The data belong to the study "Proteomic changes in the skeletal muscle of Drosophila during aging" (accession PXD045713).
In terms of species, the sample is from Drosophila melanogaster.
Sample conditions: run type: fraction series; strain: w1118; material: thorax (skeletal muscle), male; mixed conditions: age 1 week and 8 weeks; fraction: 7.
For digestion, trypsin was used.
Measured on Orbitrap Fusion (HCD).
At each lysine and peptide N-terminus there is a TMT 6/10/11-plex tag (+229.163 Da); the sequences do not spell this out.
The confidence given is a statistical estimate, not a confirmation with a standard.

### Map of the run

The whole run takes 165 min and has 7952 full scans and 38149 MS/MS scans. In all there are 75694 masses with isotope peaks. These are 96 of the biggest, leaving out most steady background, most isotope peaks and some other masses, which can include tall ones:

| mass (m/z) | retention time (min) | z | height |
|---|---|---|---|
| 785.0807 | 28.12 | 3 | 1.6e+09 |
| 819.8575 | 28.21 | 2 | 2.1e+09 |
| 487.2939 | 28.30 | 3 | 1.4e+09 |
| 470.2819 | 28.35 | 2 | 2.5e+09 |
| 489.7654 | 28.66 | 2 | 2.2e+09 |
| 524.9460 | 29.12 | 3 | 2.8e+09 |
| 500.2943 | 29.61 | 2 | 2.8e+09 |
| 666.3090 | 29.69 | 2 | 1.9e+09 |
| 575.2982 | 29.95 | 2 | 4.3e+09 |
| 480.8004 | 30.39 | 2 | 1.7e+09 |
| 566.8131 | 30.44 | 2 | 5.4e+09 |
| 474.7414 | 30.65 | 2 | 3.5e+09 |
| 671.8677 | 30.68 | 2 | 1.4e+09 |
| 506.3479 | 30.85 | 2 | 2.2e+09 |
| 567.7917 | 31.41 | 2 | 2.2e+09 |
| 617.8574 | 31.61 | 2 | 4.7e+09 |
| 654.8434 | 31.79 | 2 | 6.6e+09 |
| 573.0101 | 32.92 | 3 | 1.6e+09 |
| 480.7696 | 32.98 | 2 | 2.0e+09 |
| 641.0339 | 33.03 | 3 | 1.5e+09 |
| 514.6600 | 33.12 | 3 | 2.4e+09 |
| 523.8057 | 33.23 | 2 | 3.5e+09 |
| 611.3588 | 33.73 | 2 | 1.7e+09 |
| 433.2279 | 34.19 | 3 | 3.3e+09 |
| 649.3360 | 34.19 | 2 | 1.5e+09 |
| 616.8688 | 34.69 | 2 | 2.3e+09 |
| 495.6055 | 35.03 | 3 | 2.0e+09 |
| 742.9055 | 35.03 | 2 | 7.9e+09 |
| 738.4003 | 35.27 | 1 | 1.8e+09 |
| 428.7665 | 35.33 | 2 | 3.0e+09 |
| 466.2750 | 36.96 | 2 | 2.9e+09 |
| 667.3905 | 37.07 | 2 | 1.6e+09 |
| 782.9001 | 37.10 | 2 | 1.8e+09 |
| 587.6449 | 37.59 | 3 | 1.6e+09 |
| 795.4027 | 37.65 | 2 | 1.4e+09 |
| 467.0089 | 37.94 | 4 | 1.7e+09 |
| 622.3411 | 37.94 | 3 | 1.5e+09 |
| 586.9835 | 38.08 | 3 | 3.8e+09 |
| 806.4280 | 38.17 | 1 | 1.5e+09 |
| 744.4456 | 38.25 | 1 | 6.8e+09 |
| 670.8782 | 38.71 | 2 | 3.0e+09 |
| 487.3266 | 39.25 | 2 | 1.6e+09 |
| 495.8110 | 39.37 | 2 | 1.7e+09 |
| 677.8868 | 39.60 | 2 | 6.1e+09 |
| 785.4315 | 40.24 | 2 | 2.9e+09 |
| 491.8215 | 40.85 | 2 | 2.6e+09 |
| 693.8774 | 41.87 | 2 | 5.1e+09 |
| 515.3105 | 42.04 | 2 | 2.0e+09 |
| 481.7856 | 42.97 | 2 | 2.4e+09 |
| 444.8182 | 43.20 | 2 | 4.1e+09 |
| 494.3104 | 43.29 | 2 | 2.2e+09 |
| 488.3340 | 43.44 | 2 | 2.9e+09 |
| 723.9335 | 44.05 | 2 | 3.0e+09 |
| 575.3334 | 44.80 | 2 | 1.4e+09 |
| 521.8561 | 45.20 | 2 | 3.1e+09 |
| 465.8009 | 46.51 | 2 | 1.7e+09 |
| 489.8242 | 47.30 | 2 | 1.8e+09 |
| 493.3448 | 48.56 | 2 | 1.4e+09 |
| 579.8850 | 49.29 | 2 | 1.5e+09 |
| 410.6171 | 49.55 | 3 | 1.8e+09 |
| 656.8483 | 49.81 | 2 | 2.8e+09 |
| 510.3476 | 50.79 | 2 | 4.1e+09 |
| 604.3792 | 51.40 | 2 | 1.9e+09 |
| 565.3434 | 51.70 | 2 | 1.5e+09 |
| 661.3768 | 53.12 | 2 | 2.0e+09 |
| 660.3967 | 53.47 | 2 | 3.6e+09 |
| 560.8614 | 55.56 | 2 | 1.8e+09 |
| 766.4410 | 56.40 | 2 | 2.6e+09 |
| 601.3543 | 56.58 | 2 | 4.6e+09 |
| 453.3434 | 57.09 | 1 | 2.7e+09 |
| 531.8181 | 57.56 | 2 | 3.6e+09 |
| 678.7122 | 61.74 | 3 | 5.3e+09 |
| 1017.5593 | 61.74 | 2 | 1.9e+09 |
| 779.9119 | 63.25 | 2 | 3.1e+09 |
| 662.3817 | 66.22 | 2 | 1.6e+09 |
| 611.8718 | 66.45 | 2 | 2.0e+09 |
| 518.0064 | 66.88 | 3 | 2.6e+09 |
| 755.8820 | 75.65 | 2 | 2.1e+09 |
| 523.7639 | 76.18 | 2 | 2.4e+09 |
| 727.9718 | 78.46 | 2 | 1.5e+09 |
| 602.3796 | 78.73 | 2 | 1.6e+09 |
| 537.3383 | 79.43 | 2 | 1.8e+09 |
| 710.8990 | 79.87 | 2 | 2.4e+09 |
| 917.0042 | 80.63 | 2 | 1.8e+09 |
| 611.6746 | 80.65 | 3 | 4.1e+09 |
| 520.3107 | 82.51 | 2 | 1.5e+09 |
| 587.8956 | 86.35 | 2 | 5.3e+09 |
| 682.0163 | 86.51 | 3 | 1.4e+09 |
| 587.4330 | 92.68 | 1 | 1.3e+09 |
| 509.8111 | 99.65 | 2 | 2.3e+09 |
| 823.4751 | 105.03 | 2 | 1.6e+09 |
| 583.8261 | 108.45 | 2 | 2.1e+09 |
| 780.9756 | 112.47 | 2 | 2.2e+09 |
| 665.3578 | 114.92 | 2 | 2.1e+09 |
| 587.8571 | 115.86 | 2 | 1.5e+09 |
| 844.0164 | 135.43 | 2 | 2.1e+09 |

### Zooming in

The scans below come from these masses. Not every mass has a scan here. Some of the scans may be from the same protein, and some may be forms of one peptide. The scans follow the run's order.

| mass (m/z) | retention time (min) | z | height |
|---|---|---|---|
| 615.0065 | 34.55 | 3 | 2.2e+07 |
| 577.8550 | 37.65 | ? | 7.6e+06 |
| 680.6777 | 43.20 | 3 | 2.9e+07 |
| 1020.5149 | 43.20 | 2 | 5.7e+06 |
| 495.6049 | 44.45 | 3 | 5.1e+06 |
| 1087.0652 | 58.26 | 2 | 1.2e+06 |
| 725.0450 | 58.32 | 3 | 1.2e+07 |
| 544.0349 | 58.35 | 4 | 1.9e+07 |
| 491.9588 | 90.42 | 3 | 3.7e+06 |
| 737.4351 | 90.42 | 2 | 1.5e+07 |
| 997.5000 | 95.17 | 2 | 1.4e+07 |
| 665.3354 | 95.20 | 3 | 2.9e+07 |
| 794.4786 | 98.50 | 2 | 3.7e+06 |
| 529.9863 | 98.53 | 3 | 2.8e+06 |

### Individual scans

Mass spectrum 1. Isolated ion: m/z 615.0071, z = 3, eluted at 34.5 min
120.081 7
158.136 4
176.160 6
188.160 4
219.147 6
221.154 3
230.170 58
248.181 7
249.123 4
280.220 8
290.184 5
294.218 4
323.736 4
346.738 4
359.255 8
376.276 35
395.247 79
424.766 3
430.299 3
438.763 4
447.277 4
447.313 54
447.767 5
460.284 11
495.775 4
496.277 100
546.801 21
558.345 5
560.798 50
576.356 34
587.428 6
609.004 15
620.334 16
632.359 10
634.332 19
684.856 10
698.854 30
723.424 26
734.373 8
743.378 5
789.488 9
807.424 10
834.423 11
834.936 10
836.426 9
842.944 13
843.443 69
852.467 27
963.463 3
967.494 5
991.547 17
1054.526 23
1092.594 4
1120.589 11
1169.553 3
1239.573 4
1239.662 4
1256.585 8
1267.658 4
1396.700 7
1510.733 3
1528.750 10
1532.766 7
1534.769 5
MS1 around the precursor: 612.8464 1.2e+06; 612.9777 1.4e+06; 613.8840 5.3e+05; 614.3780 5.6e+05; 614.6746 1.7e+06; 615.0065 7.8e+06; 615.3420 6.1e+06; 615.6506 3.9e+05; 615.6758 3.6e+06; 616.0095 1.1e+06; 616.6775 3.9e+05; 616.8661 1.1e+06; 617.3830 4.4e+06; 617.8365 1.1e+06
Identified fragments:
376.28: y1
447.31: y2
576.36: y3
723.42: y4
852.47: y5
967.49: y6
1054.53: y7
1169.55: y8
1256.59: y9
587.43: b1
294.22: b1++
789.49: b3
395.25: b3++
438.76: b4++
991.55: b5
496.28: b5++
1120.59: b6
560.80: b6++
1267.66: b7
634.33: b7++
1396.70: b8
698.85: b8++
734.37: b9++
558.35: y3-H2O
1092.59: a6
1239.66: a7
609.00: precursor-H2O+++
120.08: immonium F
230.17: intact tag
Possible peptides:
1. KSDSDEFEAK | confident

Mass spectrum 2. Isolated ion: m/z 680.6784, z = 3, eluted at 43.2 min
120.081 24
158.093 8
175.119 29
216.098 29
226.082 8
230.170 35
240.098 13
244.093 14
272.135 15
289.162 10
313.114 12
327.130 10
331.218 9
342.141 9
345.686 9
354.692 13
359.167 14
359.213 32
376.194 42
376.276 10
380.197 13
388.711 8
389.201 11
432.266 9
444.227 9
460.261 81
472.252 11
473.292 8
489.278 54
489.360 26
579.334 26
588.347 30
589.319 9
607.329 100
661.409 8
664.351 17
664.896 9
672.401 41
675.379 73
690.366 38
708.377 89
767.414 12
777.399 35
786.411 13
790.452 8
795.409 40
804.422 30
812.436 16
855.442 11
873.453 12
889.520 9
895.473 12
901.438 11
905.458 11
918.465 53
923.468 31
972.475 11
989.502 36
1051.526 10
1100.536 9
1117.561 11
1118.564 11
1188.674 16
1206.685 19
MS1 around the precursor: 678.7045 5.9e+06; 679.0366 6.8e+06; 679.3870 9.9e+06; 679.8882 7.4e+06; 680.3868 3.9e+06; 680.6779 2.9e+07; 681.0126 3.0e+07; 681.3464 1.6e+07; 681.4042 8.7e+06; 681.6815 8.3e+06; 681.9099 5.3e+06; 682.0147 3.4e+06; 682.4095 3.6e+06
Identified fragments:
175.12: y1
289.16: y2
376.19: y3
489.28: y4
588.35: y5
675.38: y6
804.42: y7
918.47: y8
989.50: y9
1117.56: y10
359.21: b1
460.26: b2
607.33: b3
708.38: b4
795.41: b5
923.47: b6
1051.53: b7
158.09: y1-NH3
272.14: y2-NH3
359.17: y3-NH3
472.25: y4-NH3
786.41: y7-H2O
901.44: y8-NH3
972.48: y9-NH3
1100.54: y10-NH3
589.32: b3-H2O
690.37: b4-H2O
777.40: b5-H2O
905.46: b6-H2O
331.22: a1
432.27: a2
579.33: a3
767.41: a5
895.47: a6
216.10: int SQ
226.08: int NE-H2O
244.09: int NE
120.08: immonium F
230.17: intact tag
1118.56: y10 M+1
Possible peptides:
1. ETFTSQQANESVLSNR | confident

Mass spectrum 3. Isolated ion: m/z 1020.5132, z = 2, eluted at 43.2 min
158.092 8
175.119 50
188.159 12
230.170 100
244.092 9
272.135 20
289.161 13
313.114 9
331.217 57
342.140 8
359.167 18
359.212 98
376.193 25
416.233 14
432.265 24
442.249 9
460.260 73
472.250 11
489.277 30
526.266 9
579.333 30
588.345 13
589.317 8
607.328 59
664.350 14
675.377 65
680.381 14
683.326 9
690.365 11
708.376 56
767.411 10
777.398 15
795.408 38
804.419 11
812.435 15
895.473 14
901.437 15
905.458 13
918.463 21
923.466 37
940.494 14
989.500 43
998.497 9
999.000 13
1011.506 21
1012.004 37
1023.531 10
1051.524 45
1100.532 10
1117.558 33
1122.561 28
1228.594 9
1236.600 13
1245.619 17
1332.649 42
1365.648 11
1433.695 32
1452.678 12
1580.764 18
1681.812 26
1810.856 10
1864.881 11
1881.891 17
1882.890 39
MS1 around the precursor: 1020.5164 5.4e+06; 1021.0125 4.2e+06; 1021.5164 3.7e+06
The same neutral mass as scan 2, in a different charge state and at about the same time. Recurring here: that scan's y3, y4, y5, y6, y7, y8, y9 and y10.
Identified fragments:
175.12: y1
289.16: y2
376.19: y3
489.28: y4
588.35: y5
675.38: y6
804.42: y7
918.46: y8
989.50: y9
1117.56: y10
1245.62: y11
1332.65: y12
1433.70: y13
1580.76: y14
1681.81: y15
359.21: b1
460.26: b2
607.33: b3
708.38: b4
795.41: b5
923.47: b6
1051.52: b7
1122.56: b8
1236.60: b9
1365.65: b10
1452.68: b11
158.09: y1-NH3
272.14: y2-NH3
359.17: y3-NH3
472.25: y4-NH3
901.44: y8-NH3
1100.53: y10-NH3
1228.59: y11-NH3
442.25: b2-H2O
589.32: b3-H2O
690.37: b4-H2O
777.40: b5-H2O
905.46: b6-H2O
331.22: a1
432.27: a2
579.33: a3
680.38: a4
767.41: a5
895.47: a6
1023.53: a7
1011.51: precursor-H2O++
1012.00: precursor-NH3++
244.09: int NE
230.17: intact tag
Possible peptides:
1. ETFTSQQANESVLSNR | confident

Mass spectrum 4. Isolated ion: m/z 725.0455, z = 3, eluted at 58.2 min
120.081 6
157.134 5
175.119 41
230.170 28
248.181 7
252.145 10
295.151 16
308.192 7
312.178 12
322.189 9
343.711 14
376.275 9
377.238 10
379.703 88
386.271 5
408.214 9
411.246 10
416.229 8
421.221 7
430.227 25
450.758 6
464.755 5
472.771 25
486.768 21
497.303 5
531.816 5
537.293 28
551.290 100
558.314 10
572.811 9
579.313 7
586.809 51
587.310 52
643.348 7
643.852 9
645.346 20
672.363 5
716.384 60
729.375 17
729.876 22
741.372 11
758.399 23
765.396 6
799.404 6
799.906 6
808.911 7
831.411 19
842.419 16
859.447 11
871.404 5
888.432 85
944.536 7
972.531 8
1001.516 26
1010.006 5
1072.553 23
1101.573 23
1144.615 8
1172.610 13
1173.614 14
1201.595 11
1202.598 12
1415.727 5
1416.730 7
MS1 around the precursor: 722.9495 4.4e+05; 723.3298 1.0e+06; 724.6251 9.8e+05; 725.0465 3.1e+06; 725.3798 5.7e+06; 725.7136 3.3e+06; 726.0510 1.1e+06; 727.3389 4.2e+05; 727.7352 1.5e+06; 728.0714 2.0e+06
Identified fragments:
175.12: y1
312.18: y2
411.25: y3
558.31: y4
645.35: y5
716.38: y6
831.41: y7
888.43: y8
1001.52: y9
1072.55: y10
1201.60: y11
1415.73: y13
386.27: b1
322.19: b3++
758.40: b4
379.70: b4++
859.45: b5
430.23: b5++
972.53: b6
486.77: b6++
1101.57: b7
551.29: b7++
1172.61: b8
586.81: b8++
643.35: b9++
729.38: b11++
295.15: y2-NH3
871.40: y8-NH3
497.30: b2-NH3
741.37: b4-NH3
842.42: b5-NH3
421.22: b5-H2O++
799.40: b13-H2O++
944.54: a6
1144.62: a8
120.08: immonium F
230.17: intact tag
587.31: b8++ M+1
643.85: b9++ M+1
729.88: b11++ M+1
799.91: b13-H2O++ M+1
1173.61: b8 M+1
1202.60: y11 M+1
1416.73: y13 M+1
Possible peptides:
1. RQEDTLEALGDASFVHR | confident

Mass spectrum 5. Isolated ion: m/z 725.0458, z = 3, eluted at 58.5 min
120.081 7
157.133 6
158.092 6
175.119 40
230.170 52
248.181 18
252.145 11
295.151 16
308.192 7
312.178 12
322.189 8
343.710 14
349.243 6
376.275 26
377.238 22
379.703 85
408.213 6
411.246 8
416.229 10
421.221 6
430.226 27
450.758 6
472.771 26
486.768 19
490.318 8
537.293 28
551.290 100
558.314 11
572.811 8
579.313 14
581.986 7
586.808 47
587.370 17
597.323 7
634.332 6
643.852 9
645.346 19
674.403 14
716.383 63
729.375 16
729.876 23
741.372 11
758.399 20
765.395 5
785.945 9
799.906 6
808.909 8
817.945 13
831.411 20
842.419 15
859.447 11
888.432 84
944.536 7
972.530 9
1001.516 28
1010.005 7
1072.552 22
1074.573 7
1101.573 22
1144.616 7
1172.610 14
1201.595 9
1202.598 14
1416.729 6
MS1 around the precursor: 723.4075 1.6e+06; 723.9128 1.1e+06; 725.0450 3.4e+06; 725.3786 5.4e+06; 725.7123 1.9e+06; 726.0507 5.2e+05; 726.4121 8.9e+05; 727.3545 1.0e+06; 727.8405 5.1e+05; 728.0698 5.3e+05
The same precursor as scan 4 and at about the same time. Shared peaks include scan 4's y4, y5, y6, y7, y8, y9, y10 and y11.
Identified fragments:
175.12: y1
312.18: y2
411.25: y3
558.31: y4
645.35: y5
716.38: y6
831.41: y7
888.43: y8
1001.52: y9
1072.55: y10
1201.60: y11
322.19: b3++
758.40: b4
379.70: b4++
859.45: b5
430.23: b5++
972.53: b6
486.77: b6++
1101.57: b7
551.29: b7++
1172.61: b8
586.81: b8++
729.38: b11++
158.09: y1-NH3
295.15: y2-NH3
741.37: b4-NH3
842.42: b5-NH3
421.22: b5-H2O++
944.54: a6
1144.62: a8
120.08: immonium F
230.17: intact tag
729.88: b11++ M+1
Possible peptides:
1. RQEDTLEALGDASFVHR | confident

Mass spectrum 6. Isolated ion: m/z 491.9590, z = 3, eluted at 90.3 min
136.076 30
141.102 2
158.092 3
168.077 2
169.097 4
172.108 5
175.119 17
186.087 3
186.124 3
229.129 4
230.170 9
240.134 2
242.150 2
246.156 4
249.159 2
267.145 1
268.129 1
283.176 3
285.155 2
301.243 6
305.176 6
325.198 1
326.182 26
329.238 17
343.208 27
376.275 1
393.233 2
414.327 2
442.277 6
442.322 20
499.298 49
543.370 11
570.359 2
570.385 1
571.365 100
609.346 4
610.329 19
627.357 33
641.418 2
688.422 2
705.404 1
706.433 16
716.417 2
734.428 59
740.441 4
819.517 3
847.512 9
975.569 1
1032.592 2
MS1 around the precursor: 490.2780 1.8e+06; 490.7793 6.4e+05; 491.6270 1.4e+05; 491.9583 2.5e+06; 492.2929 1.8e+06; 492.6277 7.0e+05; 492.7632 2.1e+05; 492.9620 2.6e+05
Identified fragments:
175.12: y1
246.16: y2
343.21: y3
172.11: y3++
442.28: y4
499.30: y5
627.36: y6
740.44: y7
329.24: b1
442.32: b2
571.37: b3
734.43: b4
847.51: b5
975.57: b6
1032.59: b7
158.09: y1-NH3
229.13: y2-NH3
325.20: y3-H2O
326.18: y3-NH3
610.33: y6-NH3
716.42: b4-H2O
301.24: a1
414.33: a2
543.37: a3
706.43: a4
819.52: a5
141.10: int PA-CO
169.10: int PA
186.09: int QG
242.15: int LQ
285.16: int QGV
136.08: immonium Y
230.17: intact tag
Possible peptides:
1. VLEYLQGVPAR | confident

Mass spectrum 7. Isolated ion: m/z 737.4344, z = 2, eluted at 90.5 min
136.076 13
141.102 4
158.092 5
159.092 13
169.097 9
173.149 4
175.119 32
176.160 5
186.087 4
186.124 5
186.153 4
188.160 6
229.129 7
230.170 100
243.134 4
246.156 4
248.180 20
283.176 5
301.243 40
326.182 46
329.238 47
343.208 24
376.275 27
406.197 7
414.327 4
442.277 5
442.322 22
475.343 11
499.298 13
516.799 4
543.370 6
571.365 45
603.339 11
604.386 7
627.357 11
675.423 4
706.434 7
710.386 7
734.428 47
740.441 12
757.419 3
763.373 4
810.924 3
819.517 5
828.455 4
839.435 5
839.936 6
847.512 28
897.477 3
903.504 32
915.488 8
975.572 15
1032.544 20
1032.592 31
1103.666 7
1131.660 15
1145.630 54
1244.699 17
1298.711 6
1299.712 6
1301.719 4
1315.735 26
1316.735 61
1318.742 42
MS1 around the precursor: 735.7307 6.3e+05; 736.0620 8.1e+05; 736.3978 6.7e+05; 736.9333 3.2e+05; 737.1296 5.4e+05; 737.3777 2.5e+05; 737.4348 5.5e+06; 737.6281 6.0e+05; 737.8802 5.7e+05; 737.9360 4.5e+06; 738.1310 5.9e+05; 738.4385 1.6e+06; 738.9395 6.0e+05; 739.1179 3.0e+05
The same neutral mass as scan 6, at another charge and at about the same time. The peaks in common include scan 6's b7, y1, y2, y3, y4, y5, y6 and y7.
Identified fragments:
175.12: y1
246.16: y2
343.21: y3
442.28: y4
499.30: y5
627.36: y6
740.44: y7
903.50: y8
1032.54: y9
1145.63: y10
329.24: b1
442.32: b2
571.37: b3
734.43: b4
847.51: b5
975.57: b6
1032.59: b7
1131.66: b8
158.09: y1-NH3
229.13: y2-NH3
326.18: y3-NH3
301.24: a1
414.33: a2
543.37: a3
706.43: a4
819.52: a5
1103.67: a8
141.10: int PA-CO
169.10: int PA
186.09: int QG
243.13: int LE
406.20: int LEY
136.08: immonium Y
230.17: intact tag
Possible peptides:
1. VLEYLQGVPAR | confident

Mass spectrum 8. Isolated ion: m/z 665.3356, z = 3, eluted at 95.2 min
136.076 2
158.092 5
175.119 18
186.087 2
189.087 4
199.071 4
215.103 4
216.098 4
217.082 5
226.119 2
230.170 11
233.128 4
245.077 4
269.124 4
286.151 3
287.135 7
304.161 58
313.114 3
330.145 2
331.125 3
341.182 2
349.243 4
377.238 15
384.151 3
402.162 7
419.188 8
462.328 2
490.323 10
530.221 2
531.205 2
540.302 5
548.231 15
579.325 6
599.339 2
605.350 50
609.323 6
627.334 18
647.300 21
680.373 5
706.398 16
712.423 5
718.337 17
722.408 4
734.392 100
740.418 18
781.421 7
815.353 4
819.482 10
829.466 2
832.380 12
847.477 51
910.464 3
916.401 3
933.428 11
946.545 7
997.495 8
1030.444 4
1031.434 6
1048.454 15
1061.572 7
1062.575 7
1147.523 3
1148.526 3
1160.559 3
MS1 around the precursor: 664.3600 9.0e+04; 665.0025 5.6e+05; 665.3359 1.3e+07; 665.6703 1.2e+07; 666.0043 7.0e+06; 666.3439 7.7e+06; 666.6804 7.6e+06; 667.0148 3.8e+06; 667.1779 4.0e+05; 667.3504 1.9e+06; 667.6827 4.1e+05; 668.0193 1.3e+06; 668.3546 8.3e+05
Identified fragments:
175.12: y1
304.16: y2
419.19: y3
548.23: y4
647.30: y5
718.34: y6
832.38: y7
933.43: y8
1048.45: y9
1147.52: y10
377.24: b1
490.32: b2
605.35: b3
734.39: b4
847.48: b5
946.55: b6
1061.57: b7
158.09: y1-NH3
286.15: y2-H2O
287.14: y2-NH3
402.16: y3-NH3
530.22: y4-H2O
531.21: y4-NH3
815.35: y7-NH3
916.40: y8-NH3
1030.44: y9-H2O
1031.43: y9-NH3
829.47: b5-H2O
349.24: a1
462.33: a2
706.40: a4
819.48: a5
997.50: precursor++
186.09: int NA
189.09: int DT-CO
199.07: int DT-H2O
215.10: int VD
216.10: int TN
217.08: int DT
245.08: int DE
313.11: int DTN-H2O
331.13: int DTN
230.17: intact tag
1062.58: b7 M+1
1148.53: y10 M+1
Possible peptides:
1. FIDELVDTNAVEDER | confident

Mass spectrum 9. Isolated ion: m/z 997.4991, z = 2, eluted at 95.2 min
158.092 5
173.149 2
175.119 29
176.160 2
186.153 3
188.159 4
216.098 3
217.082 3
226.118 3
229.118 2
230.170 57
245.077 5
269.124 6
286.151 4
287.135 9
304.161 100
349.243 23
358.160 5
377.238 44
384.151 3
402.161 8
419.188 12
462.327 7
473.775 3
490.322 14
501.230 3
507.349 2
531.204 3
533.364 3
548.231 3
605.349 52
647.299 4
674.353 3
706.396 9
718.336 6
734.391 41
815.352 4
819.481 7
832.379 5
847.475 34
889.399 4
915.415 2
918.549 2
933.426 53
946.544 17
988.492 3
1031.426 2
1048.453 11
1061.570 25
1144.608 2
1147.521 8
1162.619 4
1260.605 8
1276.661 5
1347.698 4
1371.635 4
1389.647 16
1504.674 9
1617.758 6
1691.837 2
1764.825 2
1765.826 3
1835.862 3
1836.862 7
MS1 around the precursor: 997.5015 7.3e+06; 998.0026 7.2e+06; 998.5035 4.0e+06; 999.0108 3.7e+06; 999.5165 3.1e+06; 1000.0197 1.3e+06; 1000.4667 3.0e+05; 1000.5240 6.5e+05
The same neutral mass as scan 8, in a different charge state and at about the same time. Recurring here: that scan's y3, y4, y5, y6, y7, y8, y9 and y10.
Identified fragments:
175.12: y1
304.16: y2
419.19: y3
548.23: y4
647.30: y5
718.34: y6
832.38: y7
933.43: y8
1048.45: y9
1147.52: y10
1260.61: y11
1389.65: y12
1504.67: y13
1617.76: y14
377.24: b1
490.32: b2
605.35: b3
734.39: b4
847.48: b5
946.54: b6
1061.57: b7
1162.62: b8
1276.66: b9
1347.70: b10
158.09: y1-NH3
286.15: y2-H2O
287.14: y2-NH3
402.16: y3-NH3
531.20: y4-NH3
815.35: y7-NH3
915.42: y8-H2O
1031.43: y9-NH3
1371.64: y12-H2O
1144.61: b8-H2O
349.24: a1
462.33: a2
706.40: a4
819.48: a5
918.55: a6
988.49: precursor-H2O++
216.10: int TN
217.08: int DT
229.12: int ID
245.08: int DE
358.16: int IDE
230.17: intact tag
Possible peptides:
1. FIDELVDTNAVEDER | confident

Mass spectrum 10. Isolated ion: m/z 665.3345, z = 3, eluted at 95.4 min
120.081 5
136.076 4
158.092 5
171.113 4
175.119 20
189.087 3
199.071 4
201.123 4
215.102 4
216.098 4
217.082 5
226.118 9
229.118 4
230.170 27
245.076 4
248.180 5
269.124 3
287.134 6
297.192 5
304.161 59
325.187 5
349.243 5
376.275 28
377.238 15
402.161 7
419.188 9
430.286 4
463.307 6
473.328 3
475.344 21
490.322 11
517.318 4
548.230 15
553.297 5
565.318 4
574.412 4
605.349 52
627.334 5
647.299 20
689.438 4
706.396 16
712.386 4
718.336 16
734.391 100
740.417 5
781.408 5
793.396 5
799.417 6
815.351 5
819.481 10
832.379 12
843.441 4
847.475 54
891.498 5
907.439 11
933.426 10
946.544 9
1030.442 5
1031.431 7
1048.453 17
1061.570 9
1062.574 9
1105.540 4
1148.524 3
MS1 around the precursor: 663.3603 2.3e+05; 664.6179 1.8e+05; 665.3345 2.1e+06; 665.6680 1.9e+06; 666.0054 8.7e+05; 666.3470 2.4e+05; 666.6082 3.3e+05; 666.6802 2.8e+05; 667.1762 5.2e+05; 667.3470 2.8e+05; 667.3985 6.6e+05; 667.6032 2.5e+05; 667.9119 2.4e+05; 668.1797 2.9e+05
Same neutral mass as scan 9, at another charge and at about the same time. Recurring here: that scan's y2, y3, y4, y5, y6, y7, y8 and y9.
Identified fragments:
175.12: y1
304.16: y2
419.19: y3
548.23: y4
647.30: y5
718.34: y6
832.38: y7
933.43: y8
1048.45: y9
377.24: b1
490.32: b2
605.35: b3
734.39: b4
847.48: b5
946.54: b6
1061.57: b7
158.09: y1-NH3
287.13: y2-NH3
402.16: y3-NH3
815.35: y7-NH3
1030.44: y9-H2O
1031.43: y9-NH3
349.24: a1
706.40: a4
819.48: a5
171.11: int AV
189.09: int DT-CO
199.07: int DT-H2O
201.12: int ID-CO
215.10: int VD
216.10: int TN
217.08: int DT
229.12: int ID
245.08: int DE
120.08: immonium F
230.17: intact tag
1062.57: b7 M+1
Possible peptides:
1. FIDELVDTNAVEDER | confident

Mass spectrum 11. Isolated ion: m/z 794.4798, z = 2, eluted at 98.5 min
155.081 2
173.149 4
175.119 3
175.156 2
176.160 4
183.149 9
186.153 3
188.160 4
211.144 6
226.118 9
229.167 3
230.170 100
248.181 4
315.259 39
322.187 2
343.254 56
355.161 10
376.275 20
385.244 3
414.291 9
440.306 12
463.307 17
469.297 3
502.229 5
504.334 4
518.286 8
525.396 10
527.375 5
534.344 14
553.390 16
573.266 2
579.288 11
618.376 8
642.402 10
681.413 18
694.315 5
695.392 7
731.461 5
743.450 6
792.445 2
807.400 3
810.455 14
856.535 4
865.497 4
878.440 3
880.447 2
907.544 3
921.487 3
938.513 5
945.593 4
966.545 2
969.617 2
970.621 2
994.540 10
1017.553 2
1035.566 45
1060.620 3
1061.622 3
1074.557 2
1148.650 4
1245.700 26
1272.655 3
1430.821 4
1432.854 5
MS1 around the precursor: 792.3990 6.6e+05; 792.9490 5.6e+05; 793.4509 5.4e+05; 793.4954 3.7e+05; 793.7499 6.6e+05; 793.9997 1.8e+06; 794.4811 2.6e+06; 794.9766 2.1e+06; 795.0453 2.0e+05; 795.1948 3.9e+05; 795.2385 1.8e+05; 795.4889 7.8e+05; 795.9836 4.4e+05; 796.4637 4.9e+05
Identified fragments:
376.28: y1
463.31: y2
534.34: y3
681.41: y4
810.46: y5
938.51: y6
1035.57: y7
518.29: y7++
1148.65: y8
1245.70: y9
343.25: b1
440.31: b2
553.39: b3
907.54: b6
792.45: y5-H2O
921.49: y6-NH3
1017.55: y7-H2O
315.26: a1
525.40: a3
183.15: int PL-CO
211.14: int PL
226.12: int PQ
355.16: int PQE
502.23: int PQEF
573.27: int PQEFA
230.17: intact tag
Possible peptides:
1. LPLPQEFASK | confident

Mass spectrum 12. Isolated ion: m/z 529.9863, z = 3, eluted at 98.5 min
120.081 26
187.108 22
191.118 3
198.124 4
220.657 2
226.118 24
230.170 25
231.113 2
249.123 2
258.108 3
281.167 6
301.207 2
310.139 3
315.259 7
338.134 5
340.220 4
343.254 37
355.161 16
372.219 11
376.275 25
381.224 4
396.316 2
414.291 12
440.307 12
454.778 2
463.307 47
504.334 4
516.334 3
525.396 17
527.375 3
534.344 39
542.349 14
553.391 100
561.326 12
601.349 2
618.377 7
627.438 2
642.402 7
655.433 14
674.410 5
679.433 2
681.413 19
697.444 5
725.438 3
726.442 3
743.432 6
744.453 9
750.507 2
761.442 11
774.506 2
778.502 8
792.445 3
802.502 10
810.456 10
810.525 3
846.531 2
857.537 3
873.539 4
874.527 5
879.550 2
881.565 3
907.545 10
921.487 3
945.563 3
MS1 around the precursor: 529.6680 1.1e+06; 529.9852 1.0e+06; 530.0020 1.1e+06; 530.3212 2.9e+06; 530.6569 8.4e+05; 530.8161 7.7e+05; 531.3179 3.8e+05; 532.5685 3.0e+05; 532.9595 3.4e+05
The same neutral mass as scan 11, in a different charge state and at about the same time. Shared peaks include scan 11's b2, b3, b6, y1, y2, y3, y4 and y5.
Identified fragments:
376.28: y1
463.31: y2
534.34: y3
681.41: y4
810.46: y5
343.25: b1
440.31: b2
553.39: b3
778.50: b5
907.55: b6
516.33: y3-H2O
792.45: y5-H2O
921.49: y6-NH3
315.26: a1
525.40: a3
750.51: a5
879.55: a6
198.12: int PQ-CO
226.12: int PQ
258.11: int QE
355.16: int PQE
120.08: immonium F
230.17: intact tag
Possible peptides:
1. LPLPQEFASK | confident

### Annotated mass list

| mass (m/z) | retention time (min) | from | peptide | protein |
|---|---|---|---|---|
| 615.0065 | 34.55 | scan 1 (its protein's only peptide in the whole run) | KSDSDEFEAK | LP16180p (Q5U137) (rests on one peptide) |
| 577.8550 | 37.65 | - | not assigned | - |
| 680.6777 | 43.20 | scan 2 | ETFTSQQANESVLSNR | Nup98-96 |
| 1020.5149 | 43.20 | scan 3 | ETFTSQQANESVLSNR | Nup98-96 |
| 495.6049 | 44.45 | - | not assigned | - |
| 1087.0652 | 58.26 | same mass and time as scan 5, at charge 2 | RQEDTLEALGDASFVHR | if |
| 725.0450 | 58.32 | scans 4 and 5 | RQEDTLEALGDASFVHR | if |
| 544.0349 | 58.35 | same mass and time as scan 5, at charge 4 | RQEDTLEALGDASFVHR | if |
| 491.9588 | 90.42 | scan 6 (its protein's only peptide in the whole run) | VLEYLQGVPAR | alpha-Est5 (rests on one peptide) |
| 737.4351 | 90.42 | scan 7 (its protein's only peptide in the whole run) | VLEYLQGVPAR | alpha-Est5 (rests on one peptide) |
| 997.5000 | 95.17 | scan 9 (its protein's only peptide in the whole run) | FIDELVDTNAVEDER | MnM (rests on one peptide) |
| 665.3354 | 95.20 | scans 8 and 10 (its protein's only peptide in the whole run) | FIDELVDTNAVEDER | MnM (rests on one peptide) |
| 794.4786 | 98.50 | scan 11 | LPLPQEFASK | Nup98-96 |
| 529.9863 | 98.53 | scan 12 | LPLPQEFASK | Nup98-96 |

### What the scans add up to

- Scans 2, 3, 11 and 12: 2 peptides of Nuclear pore complex protein Nup98-Nup96 (Nup98-96, Q9VCH5). These scans cover residues 834-849 and 1921-1930 of its 1960 residues.